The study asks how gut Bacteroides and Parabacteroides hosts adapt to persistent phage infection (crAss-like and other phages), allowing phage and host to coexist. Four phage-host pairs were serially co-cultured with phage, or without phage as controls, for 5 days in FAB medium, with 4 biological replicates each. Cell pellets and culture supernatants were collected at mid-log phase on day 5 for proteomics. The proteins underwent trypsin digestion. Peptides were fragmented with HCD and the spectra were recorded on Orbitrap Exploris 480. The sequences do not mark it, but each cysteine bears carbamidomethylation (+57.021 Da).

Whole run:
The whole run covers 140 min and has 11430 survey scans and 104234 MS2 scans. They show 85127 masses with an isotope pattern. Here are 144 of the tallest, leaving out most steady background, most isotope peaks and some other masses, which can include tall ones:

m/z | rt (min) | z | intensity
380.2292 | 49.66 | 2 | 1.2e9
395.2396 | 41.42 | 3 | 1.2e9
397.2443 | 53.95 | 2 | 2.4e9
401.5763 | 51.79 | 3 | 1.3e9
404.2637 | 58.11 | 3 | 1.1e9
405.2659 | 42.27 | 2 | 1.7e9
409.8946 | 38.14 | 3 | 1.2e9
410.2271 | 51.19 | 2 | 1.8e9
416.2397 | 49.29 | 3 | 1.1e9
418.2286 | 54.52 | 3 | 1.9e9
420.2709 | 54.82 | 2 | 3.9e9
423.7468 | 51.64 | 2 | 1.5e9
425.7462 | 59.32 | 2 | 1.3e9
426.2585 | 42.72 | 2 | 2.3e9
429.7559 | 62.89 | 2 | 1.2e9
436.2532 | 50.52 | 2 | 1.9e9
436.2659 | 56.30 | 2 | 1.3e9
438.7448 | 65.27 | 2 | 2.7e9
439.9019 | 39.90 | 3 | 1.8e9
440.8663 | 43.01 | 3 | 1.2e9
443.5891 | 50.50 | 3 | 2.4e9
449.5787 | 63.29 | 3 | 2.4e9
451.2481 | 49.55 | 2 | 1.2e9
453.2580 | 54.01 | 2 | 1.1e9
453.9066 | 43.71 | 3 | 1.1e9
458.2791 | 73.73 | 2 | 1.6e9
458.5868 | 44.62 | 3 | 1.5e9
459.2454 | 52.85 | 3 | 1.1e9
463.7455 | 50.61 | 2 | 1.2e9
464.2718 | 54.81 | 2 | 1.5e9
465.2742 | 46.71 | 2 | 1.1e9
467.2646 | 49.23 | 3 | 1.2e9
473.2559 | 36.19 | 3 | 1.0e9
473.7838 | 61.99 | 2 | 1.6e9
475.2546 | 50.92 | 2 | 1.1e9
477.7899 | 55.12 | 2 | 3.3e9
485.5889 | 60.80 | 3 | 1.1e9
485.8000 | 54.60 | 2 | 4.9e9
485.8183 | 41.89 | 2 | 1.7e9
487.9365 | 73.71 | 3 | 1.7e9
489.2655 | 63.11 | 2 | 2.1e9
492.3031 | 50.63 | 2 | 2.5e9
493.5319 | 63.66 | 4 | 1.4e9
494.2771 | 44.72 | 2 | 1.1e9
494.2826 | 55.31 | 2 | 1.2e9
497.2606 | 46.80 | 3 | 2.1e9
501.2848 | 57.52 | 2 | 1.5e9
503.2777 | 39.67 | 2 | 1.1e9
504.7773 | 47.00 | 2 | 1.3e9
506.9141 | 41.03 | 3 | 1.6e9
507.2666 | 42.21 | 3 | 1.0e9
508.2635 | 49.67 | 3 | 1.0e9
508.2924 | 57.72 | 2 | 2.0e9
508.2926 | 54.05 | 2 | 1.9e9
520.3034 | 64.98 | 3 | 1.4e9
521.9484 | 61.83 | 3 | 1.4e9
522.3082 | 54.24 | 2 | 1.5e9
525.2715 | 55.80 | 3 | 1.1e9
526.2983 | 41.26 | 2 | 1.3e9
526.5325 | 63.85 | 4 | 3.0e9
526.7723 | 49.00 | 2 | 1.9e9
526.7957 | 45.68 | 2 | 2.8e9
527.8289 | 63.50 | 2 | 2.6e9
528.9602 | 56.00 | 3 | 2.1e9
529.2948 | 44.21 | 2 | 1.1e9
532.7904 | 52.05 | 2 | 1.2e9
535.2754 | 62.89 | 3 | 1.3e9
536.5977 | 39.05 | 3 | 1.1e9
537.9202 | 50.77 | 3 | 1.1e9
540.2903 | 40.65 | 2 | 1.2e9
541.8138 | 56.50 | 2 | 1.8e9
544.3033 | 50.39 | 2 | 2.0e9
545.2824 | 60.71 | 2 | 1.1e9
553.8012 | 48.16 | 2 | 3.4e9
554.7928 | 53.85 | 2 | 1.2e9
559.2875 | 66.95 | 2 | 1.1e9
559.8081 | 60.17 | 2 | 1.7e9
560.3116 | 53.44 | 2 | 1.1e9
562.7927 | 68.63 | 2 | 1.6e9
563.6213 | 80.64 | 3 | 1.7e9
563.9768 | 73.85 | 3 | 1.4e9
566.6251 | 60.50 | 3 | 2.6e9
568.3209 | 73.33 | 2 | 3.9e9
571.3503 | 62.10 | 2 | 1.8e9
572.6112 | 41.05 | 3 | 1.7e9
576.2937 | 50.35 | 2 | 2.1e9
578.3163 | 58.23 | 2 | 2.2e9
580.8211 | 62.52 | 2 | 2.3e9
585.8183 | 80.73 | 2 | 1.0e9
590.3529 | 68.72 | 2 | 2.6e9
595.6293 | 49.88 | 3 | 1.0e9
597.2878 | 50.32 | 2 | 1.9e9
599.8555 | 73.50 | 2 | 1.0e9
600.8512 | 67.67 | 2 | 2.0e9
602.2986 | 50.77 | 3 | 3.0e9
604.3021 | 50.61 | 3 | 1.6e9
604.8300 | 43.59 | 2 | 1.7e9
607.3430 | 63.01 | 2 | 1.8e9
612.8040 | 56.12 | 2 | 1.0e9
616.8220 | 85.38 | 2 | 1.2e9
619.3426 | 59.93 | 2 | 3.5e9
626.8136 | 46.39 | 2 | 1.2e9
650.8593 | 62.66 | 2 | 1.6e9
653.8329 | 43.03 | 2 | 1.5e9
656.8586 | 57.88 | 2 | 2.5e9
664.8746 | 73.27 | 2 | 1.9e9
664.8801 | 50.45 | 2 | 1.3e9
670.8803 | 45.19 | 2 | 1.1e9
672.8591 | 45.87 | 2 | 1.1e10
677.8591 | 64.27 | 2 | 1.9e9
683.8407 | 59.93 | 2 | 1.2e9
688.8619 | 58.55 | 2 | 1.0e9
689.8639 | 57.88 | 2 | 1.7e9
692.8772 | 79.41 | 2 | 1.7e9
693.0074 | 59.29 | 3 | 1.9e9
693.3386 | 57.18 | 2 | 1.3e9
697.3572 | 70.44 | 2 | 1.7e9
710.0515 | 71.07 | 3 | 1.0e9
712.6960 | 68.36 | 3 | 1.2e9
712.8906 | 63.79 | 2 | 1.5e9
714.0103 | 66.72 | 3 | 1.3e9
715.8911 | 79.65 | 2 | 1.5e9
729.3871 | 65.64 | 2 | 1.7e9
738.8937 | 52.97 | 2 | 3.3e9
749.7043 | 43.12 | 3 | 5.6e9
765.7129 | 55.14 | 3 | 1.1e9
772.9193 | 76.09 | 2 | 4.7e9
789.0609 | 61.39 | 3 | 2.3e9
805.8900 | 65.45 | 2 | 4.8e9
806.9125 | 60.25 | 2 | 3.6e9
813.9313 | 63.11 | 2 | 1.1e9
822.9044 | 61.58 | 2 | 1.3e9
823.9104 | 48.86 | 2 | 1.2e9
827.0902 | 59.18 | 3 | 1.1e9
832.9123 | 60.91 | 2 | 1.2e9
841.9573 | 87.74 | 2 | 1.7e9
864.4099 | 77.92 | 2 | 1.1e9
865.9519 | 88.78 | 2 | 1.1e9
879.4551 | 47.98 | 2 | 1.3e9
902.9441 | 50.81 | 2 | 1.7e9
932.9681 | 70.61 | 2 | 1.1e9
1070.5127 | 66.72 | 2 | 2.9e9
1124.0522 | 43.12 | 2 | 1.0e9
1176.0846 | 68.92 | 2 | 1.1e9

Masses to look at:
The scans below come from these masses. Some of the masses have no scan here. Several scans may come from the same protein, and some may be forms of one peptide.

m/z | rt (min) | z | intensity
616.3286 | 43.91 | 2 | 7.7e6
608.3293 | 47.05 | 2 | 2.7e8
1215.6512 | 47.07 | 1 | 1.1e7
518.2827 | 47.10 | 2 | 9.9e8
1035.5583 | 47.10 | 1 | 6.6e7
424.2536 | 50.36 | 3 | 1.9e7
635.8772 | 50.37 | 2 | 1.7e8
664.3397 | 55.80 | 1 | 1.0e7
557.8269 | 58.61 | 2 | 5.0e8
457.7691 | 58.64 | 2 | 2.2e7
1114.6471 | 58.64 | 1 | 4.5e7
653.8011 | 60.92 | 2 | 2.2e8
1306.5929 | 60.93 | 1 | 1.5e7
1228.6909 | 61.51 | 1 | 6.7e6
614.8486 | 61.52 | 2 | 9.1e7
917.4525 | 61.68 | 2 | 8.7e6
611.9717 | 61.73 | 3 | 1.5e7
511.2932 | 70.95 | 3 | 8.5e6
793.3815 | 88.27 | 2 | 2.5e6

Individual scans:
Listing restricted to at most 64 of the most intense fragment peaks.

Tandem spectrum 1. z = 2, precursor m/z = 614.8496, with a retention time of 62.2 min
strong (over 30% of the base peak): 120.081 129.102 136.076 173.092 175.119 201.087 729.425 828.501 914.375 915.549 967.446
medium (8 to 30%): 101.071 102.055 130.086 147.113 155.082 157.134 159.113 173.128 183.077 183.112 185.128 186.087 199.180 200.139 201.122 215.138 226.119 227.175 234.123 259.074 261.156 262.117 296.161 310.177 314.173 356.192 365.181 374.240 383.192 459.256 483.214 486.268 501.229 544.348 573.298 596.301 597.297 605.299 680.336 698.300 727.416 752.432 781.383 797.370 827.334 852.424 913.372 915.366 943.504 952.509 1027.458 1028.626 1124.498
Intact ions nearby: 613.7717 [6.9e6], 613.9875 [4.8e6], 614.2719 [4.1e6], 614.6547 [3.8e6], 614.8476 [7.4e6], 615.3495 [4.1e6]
Sequence: EALSVNAGIINK
Confidence: very high, 99%
From: OmpA family protein (DWX27_21655, A0A3E4KPP8, Bacteroides intestinalis)
Marked peaks:
a1: 102.055
y1-H2O: 129.102
y1-NH3: 130.086
y1: 147.113
a2: 173.092
b2-H2O: 183.077
b2: 201.087
y2: 261.156
b3-H2O: 296.161
b3: 314.173
int NAGI: 356.192
y3: 374.240
b4-H2O: 383.192
y5: 544.348
b6-H2O: 596.301
b6-NH3: 597.297
y7: 729.425
y8: 828.501
y10: 1028.626

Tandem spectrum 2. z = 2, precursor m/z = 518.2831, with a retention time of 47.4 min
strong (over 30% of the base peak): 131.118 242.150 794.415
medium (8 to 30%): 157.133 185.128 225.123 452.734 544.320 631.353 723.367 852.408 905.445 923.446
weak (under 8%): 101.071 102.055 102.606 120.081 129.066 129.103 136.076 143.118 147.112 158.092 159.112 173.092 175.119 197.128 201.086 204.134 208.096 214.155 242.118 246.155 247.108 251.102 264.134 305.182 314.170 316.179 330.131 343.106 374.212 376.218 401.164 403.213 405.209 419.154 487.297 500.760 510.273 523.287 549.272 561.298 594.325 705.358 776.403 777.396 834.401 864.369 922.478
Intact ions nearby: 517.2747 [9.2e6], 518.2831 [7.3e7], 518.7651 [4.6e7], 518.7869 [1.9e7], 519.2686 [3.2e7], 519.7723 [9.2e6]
Sequence: LQYSGLQAR
Confidence: very high, 99%
From: OmpA family protein (DWX27_21655, A0A3E4KPP8, Bacteroides intestinalis)
Marked peaks:
Q immonium: 101.071
Y immonium: 136.076
y1-NH3: 158.092
y1: 175.119
a2: 214.155
b2-NH3: 225.123
b2: 242.150
y2: 246.155
int YS: 251.102
y6^2: 316.179
y3: 374.212
b3: 405.209
y8-H2O^2: 452.734
y4: 487.297
y5: 544.320
b5: 549.272
y6: 631.353
y7-H2O: 776.403
y7-NH3: 777.396
y7: 794.415
y8-NH3: 905.445
y8: 922.478
Looks chimeric with: IAEEAFATGK (2+), giving y1 147.112, b2 185.128, y2 204.134, y3 305.182, b3 314.170, y4 376.218, y5 523.287, y6 594.325, y7 723.367, y8 852.408, y9 923.446

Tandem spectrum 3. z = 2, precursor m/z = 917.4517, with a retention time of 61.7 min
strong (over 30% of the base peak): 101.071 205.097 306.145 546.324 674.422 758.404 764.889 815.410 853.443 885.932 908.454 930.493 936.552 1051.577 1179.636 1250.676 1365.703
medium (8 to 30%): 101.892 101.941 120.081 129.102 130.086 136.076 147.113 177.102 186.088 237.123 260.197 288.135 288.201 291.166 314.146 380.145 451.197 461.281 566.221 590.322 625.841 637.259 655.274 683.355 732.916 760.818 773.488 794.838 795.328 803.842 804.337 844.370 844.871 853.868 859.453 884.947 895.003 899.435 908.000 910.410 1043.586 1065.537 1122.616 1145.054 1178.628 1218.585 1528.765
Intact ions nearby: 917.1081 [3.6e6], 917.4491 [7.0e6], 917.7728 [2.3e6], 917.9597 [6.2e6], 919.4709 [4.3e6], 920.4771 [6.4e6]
Sequence: GFTYDAGADYVKGTQLK
Confidence: very high, 99%
From: OmpA family protein (DWX27_21655, A0A3E4KPP8, Bacteroides intestinalis)
Marked peaks:
Q immonium: 101.071
F immonium: 120.081
y1-H2O: 129.102
y1-NH3: 130.086
Y immonium: 136.076
y1: 147.113
a2: 177.102
b2: 205.097
y2: 260.197
b3-H2O: 288.135
b3: 306.145
int TYD: 380.145
b4-H2O: 451.197
y5: 546.324
b5-H2O: 566.221
y11^2: 590.322
y12^2: 625.841
b6-H2O: 637.259
b6: 655.274
y6: 674.422
y13^2: 683.355
y14^2: 764.889
y7: 773.488
y15^2: 815.410
precursor-H2O^2: 908.454
y8: 936.552
y9: 1051.577
y10: 1122.616
y11: 1179.636
y12: 1250.676
y13: 1365.703
y14: 1528.765

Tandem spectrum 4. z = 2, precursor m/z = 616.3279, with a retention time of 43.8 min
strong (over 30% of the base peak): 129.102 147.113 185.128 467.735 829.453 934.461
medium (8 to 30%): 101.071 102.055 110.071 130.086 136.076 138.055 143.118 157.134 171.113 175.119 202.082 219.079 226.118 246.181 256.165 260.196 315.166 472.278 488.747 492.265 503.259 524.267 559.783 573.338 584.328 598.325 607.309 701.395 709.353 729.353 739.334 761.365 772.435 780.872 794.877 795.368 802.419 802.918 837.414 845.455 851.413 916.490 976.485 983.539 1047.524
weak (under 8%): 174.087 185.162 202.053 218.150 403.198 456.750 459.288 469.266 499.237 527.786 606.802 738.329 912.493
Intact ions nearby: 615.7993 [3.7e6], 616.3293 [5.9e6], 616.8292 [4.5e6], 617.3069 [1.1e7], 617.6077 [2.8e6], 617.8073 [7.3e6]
Sequence: LAAM[Oxidation]GAQNAQLK
Confidence: very high, 99%
From: OmpA family protein (DWX27_21655, A0A3E4KPP8, Bacteroides intestinalis)
Marked peaks:
Q immonium: 101.071
y1-H2O: 129.102
y1-NH3: 130.086
y1: 147.113
a2: 157.134
b2: 185.128
b3: 256.165
y2: 260.196
b4: 403.198
y9-CH4SO^2: 456.750
y4: 459.288
y9^2: 488.747
y10-CH4SO^2: 492.265
y10^2: 524.267
y11-CH4SO^2: 527.786
y11^2: 559.783
y5: 573.338
precursor-CH4SO^2: 584.328
y6: 701.395
y7: 772.435
y8: 829.453
y9-CH4SO: 912.493
y9: 976.485
y10: 1047.524

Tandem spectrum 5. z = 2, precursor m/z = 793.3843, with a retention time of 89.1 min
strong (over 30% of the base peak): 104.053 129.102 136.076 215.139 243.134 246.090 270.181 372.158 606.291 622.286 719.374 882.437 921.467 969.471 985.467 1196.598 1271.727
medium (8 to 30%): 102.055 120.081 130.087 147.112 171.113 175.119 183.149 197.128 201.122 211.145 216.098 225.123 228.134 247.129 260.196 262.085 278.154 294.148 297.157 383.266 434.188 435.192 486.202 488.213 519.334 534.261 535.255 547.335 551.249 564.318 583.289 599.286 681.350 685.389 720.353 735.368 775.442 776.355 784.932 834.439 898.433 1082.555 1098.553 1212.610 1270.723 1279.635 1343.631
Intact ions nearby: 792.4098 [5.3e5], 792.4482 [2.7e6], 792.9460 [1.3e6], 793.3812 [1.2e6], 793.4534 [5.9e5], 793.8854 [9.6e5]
Sequence: EIM[Oxidation]NLSYLAEQMK
Confidence: very high, 99%
From: OmpA family protein (DWX27_21655, A0A3E4KPP8, Bacteroides intestinalis)
Marked peaks:
a1: 102.055
M immonium: 104.053
y1-H2O: 129.102
y1-NH3: 130.087
Y immonium: 136.076
y1: 147.112
int LS: 201.122
a2: 215.139
b2-H2O: 225.123
int NL: 228.134
b2: 243.134
int M[Oxidation]N: 262.085
y2: 278.154
b3-H2O: 372.158
b4-H2O: 486.202
y4: 535.255
b5-H2O: 599.286
y5: 606.291
y6: 719.374
y12-NH3^2: 720.353
y7: 882.437
y8: 969.471
y9: 1082.555
y10: 1196.598
y11-CH4SO: 1279.635
y11: 1343.631

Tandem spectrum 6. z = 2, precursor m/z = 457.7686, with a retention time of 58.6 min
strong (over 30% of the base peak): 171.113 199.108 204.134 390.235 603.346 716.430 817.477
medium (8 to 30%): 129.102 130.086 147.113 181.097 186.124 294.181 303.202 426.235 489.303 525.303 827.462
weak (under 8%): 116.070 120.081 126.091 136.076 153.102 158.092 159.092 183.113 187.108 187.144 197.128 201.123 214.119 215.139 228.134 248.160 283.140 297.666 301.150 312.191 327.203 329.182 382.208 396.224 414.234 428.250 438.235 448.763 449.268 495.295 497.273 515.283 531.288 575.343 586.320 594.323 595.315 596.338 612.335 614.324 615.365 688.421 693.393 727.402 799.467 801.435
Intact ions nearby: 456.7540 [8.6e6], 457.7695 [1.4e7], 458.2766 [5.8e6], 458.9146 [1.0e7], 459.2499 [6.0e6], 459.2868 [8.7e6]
Sequence: PTLNVSVGK
Confidence: very high, 99%
From: OmpA family protein (DWX27_21655, A0A3E4KPP8, Bacteroides intestinalis)
Marked peaks:
y1-H2O: 129.102
y1-NH3: 130.086
y1: 147.113
a2: 171.113
b2-H2O: 181.097
y2-H2O: 186.124
y2-NH3: 187.108
int TL-CO: 187.144
int TL-H2O: 197.128
b2: 199.108
y2: 204.134
int NV: 214.119
int TL: 215.139
int LN: 228.134
int NVS-H2O: 283.140
b3-H2O: 294.181
int NVS: 301.150
y3: 303.202
b3: 312.191
int LNV: 327.203
int TLN: 329.182
y4: 390.235
int LNVS: 414.234
b4: 426.235
int TLNV: 428.250
precursor-H2O^2: 448.763
y5: 489.303
b5: 525.303
y6-NH3: 586.320
b6-H2O: 594.323
y6: 603.346
b6: 612.335
b7-H2O: 693.393
y7: 716.430
y8-H2O: 799.467
y8: 817.477

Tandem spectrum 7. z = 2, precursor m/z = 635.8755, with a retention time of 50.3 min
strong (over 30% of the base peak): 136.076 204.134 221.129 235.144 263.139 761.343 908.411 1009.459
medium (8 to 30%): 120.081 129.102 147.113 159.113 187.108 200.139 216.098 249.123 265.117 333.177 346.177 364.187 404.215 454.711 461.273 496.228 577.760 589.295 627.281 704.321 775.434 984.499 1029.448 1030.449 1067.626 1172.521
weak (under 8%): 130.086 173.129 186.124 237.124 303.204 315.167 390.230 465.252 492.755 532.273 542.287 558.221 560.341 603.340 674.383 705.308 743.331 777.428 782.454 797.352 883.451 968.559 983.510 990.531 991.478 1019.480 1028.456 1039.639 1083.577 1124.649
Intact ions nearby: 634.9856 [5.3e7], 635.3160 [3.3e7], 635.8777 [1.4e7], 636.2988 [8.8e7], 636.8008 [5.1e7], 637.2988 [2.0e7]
Against scan 6, the neutral mass is about 356.21 Da heavier. Shared peaks include that scan's y1, y2, y3, y4 and y6. Moved by the same mass: that scan's b4 to 782.454 (b7 here), b6 to 968.559 (b9 here).
Sequence: RISPTLNVSVGK
Confidence: high, 90%
From: OmpA family protein (DWX27_21655, A0A3E4KPP8, Bacteroides intestinalis)
Marked peaks:
y1-H2O: 129.102
y1-NH3: 130.086
y1: 147.113
y2-H2O: 186.124
y2-NH3: 187.108
y2: 204.134
y3: 303.204
y4: 390.230
y6: 603.340
b7: 782.454
b9: 968.559
b10: 1067.626
b11: 1124.649
Looks chimeric with: NLCHSTTVDVTNVSQVK (3+), giving y4 461.273, y5 560.341, y6 674.383, y7 775.434, b9 1028.456

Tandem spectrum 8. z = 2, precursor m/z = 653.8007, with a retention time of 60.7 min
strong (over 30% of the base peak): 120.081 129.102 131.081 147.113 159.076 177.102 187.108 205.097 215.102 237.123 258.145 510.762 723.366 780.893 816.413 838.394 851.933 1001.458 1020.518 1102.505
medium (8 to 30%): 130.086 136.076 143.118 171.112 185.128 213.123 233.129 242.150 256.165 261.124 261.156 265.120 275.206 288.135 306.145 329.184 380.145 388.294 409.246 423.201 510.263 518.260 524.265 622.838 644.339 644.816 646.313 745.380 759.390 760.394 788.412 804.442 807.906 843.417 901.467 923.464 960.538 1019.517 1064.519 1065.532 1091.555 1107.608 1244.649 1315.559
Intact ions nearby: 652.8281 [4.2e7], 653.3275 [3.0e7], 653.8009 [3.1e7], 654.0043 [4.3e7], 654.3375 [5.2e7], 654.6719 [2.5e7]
Relative to scan 3, the neutral mass is about 527.30 Da lighter. Recurring here: scan 3's b2, b3 and y1. Moved by the same mass: scan 3's y8 to 409.246 (y3 here), y12 to 723.366 (y7 here), y13 to 838.394 (y8 here), y14 to 1001.458 (y9 here).
Sequence: GFTYDAGADYVK
Confidence: very high, 99%
From: OmpA family protein (DWX27_21655, A0A3E4KPP8, Bacteroides intestinalis)
Marked peaks:
F immonium: 120.081
y1-H2O: 129.102
y1-NH3: 130.086
Y immonium: 136.076
y1: 147.113
a2: 177.102
b2: 205.097
b3-H2O: 288.135
b3: 306.145
int TYD: 380.145
y3: 409.246
y7: 723.366
y8: 838.394
y9: 1001.458
y10: 1102.505
Looks chimeric with: SAVAAAMNHFGVTEADLKK (3+), giving b2 159.076, b3 258.145, y2 275.206, b4 329.184, y3 388.294, y7 804.442, y9 960.538, y10 1107.608

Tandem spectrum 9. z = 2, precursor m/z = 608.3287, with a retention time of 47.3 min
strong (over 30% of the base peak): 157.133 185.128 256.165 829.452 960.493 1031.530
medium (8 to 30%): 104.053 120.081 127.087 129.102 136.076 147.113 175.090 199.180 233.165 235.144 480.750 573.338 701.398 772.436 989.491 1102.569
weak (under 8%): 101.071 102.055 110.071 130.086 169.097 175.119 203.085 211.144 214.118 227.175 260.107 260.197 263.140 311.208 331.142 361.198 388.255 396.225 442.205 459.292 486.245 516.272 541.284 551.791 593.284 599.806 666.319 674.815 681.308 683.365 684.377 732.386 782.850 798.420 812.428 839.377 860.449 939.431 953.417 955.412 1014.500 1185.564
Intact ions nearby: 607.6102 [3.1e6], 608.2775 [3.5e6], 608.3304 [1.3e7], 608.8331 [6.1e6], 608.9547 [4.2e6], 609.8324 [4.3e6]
Against scan 4, this peptide measures about 16.00 Da lighter. The peaks in common include that scan's b3, y1, y2, y4, y5, y6, y7 and y8. Shifted by that mass, divided by the ion's charge: scan 4's y9 to 960.493, y9^2 to 480.750, y10 to 1031.530, y10^2 to 516.272, y11^2 to 551.791.
Sequence: LAAMGAQNAQLK
Confidence: very high, 99%
From: OmpA family protein (DWX27_21655, A0A3E4KPP8, Bacteroides intestinalis)
Marked peaks:
Q immonium: 101.071
M immonium: 104.053
y1-H2O: 129.102
y1-NH3: 130.086
y1: 147.113
a2: 157.133
int AM-CO: 175.090
b2: 185.128
int AM: 203.085
b3: 256.165
int AMG: 260.107
y2: 260.197
int AAMG: 331.142
y3: 388.255
int QNAQ: 442.205
y4: 459.292
y9^2: 480.750
y10^2: 516.272
y11^2: 551.791
y5: 573.338
y6: 701.398
y7: 772.436
y8-NH3: 812.428
y8: 829.452
b10-NH3: 939.431
y9: 960.493
y10-NH3: 1014.500
y10: 1031.530
y11: 1102.569

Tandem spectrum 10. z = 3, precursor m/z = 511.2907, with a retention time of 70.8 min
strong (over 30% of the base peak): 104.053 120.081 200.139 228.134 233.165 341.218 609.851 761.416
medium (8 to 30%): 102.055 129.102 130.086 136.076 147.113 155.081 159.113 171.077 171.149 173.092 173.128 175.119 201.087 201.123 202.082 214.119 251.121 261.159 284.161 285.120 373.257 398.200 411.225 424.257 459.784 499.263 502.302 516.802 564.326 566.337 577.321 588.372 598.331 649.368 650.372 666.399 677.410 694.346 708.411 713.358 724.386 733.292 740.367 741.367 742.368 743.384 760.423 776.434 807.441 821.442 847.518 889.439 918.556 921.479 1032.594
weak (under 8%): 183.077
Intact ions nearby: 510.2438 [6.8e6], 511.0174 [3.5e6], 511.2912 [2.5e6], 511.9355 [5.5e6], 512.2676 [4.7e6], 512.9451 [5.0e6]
Against scan 1, the neutral mass is about 303.17 Da heavier. Shared peaks include scan 1's b2. Moved by the same mass: scan 1's y2 to 564.326 (y4 here), y3 to 677.410 (y5 here), y5 to 847.518 (y7 here), y7 to 1032.594 (y9 here).
Sequence: EALSVNAGIINKFR
Confidence: very high, 99%
From: OmpA family protein (DWX27_21655, A0A3E4KPP8, Bacteroides intestinalis)
Marked peaks:
a1: 102.055
F immonium: 120.081
a2: 173.092
y1: 175.119
b2-H2O: 183.077
b2: 201.087
int IIN: 341.218
y7^2: 424.257
y8^2: 459.784
y9^2: 516.802
y4: 564.326
y10^2: 566.337
y11^2: 609.851
y12^2: 666.399
y5: 677.410
b8: 742.368
y7: 847.518
y8: 918.556
y9: 1032.594

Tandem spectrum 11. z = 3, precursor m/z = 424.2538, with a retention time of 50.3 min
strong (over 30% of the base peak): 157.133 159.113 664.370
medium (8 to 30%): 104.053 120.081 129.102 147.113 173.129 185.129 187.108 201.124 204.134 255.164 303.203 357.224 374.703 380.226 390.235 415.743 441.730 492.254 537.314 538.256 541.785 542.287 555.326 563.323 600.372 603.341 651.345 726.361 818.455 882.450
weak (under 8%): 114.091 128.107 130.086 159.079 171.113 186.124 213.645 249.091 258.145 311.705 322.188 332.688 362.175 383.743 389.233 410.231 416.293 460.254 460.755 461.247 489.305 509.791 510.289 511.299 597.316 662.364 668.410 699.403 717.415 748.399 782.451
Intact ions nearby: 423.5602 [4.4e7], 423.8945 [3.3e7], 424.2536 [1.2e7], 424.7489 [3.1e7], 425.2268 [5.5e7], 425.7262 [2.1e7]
Same neutral mass as scan 7, in a different charge state and at about the same time. The peaks in common include that scan's b7, y1, y2, y3, y4 and y6.
Sequence: RISPTLNVSVGK
Confidence: very high, 99%
From: OmpA family protein (DWX27_21655, A0A3E4KPP8, Bacteroides intestinalis)
Marked peaks:
y1-H2O: 129.102
y1-NH3: 130.086
y1: 147.113
y2-H2O: 186.124
y2-NH3: 187.108
y2: 204.134
y3: 303.203
b3: 357.224
y4: 390.235
y5: 489.305
b5-H2O: 537.314
b5: 555.326
y6: 603.341
b6: 668.410
y7-NH3: 699.403
b7: 782.451

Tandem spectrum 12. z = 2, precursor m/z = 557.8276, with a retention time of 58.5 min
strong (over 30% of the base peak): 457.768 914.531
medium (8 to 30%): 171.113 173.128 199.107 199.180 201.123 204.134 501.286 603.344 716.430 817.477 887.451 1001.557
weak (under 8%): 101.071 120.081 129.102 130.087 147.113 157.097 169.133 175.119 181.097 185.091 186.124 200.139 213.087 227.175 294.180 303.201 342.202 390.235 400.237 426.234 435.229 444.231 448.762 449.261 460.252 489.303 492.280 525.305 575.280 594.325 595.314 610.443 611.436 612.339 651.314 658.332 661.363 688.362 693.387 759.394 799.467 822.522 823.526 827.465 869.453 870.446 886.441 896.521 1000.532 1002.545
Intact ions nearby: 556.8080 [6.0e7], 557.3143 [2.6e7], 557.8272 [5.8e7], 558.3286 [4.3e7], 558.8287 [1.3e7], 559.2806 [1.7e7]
Compared with scan 7, the neutral mass is about 156.10 Da lighter. Recurring here: that scan's y1, y2, y3, y4 and y6.
Sequence: ISPTLNVSVGK
Confidence: very high, 99%
From: OmpA family protein (DWX27_21655, A0A3E4KPP8, Bacteroides intestinalis)
Marked peaks:
y1-H2O: 129.102
y1-NH3: 130.087
y1: 147.113
int VG: 157.097
int PT-CO: 171.113
a2: 173.128
int PT-H2O: 181.097
int SP: 185.091
y2-H2O: 186.124
int PT: 199.107
b2: 201.123
y2: 204.134
y3: 303.201
y4: 390.235
y8-H2O^2: 400.237
int PTLN: 426.234
y9-H2O^2: 448.762
y9^2: 457.768
y5: 489.303
y10-H2O^2: 492.280
y10^2: 501.286
int PTLNV: 525.305
y6: 603.344
int PTLNVS: 612.339
y7: 716.430
y8-H2O: 799.467
y8: 817.477
y9-H2O: 896.521
y9: 914.531
y10: 1001.557
Looks chimeric with: IIQALDGVER (2+), giving y1 175.119, b2 227.175, y4 460.252, y5 575.280, y6 688.362, y7 759.394, y8 887.451

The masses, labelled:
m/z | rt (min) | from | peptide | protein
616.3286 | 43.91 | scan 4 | LAAM[Oxidation]GAQNAQLK | OmpA family protein (A0A3E4KPP8)
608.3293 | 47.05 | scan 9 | LAAMGAQNAQLK | OmpA family protein (A0A3E4KPP8)
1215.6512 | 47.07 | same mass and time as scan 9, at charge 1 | LAAMGAQNAQLK | OmpA family protein (A0A3E4KPP8)
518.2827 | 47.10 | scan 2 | LQYSGLQAR | OmpA family protein (A0A3E4KPP8)
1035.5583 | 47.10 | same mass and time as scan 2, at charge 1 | LQYSGLQAR | OmpA family protein (A0A3E4KPP8)
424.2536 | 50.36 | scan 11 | RISPTLNVSVGK | OmpA family protein (A0A3E4KPP8)
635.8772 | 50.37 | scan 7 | RISPTLNVSVGK | OmpA family protein (A0A3E4KPP8)
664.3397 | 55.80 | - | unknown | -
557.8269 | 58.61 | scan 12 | ISPTLNVSVGK | OmpA family protein (A0A3E4KPP8)
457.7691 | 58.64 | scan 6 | PTLNVSVGK | OmpA family protein (A0A3E4KPP8)
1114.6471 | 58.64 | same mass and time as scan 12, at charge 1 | ISPTLNVSVGK | OmpA family protein (A0A3E4KPP8)
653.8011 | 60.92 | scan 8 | GFTYDAGADYVK | OmpA family protein (A0A3E4KPP8)
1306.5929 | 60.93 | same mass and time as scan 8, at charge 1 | GFTYDAGADYVK | OmpA family protein (A0A3E4KPP8)
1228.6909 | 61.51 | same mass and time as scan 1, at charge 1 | EALSVNAGIINK | OmpA family protein (A0A3E4KPP8)
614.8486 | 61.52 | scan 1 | EALSVNAGIINK | OmpA family protein (A0A3E4KPP8)
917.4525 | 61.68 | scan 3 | GFTYDAGADYVKGTQLK | OmpA family protein (A0A3E4KPP8)
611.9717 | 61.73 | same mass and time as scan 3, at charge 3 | GFTYDAGADYVKGTQLK | OmpA family protein (A0A3E4KPP8)
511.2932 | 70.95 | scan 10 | EALSVNAGIINKFR | OmpA family protein (A0A3E4KPP8)
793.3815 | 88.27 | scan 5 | EIM[Oxidation]NLSYLAEQMK | OmpA family protein (A0A3E4KPP8)

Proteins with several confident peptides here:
- Scans 1, 2, 3, 4, 5, 6, 7, 8, 9, 10, 11 and 12: 10 peptides of OmpA family protein (DWX27_21655, A0A3E4KPP8, Bacteroides intestinalis). These scans cover residues 73-84, 94-119, 173-186, 255-266 and 310-322 of its 397 residues.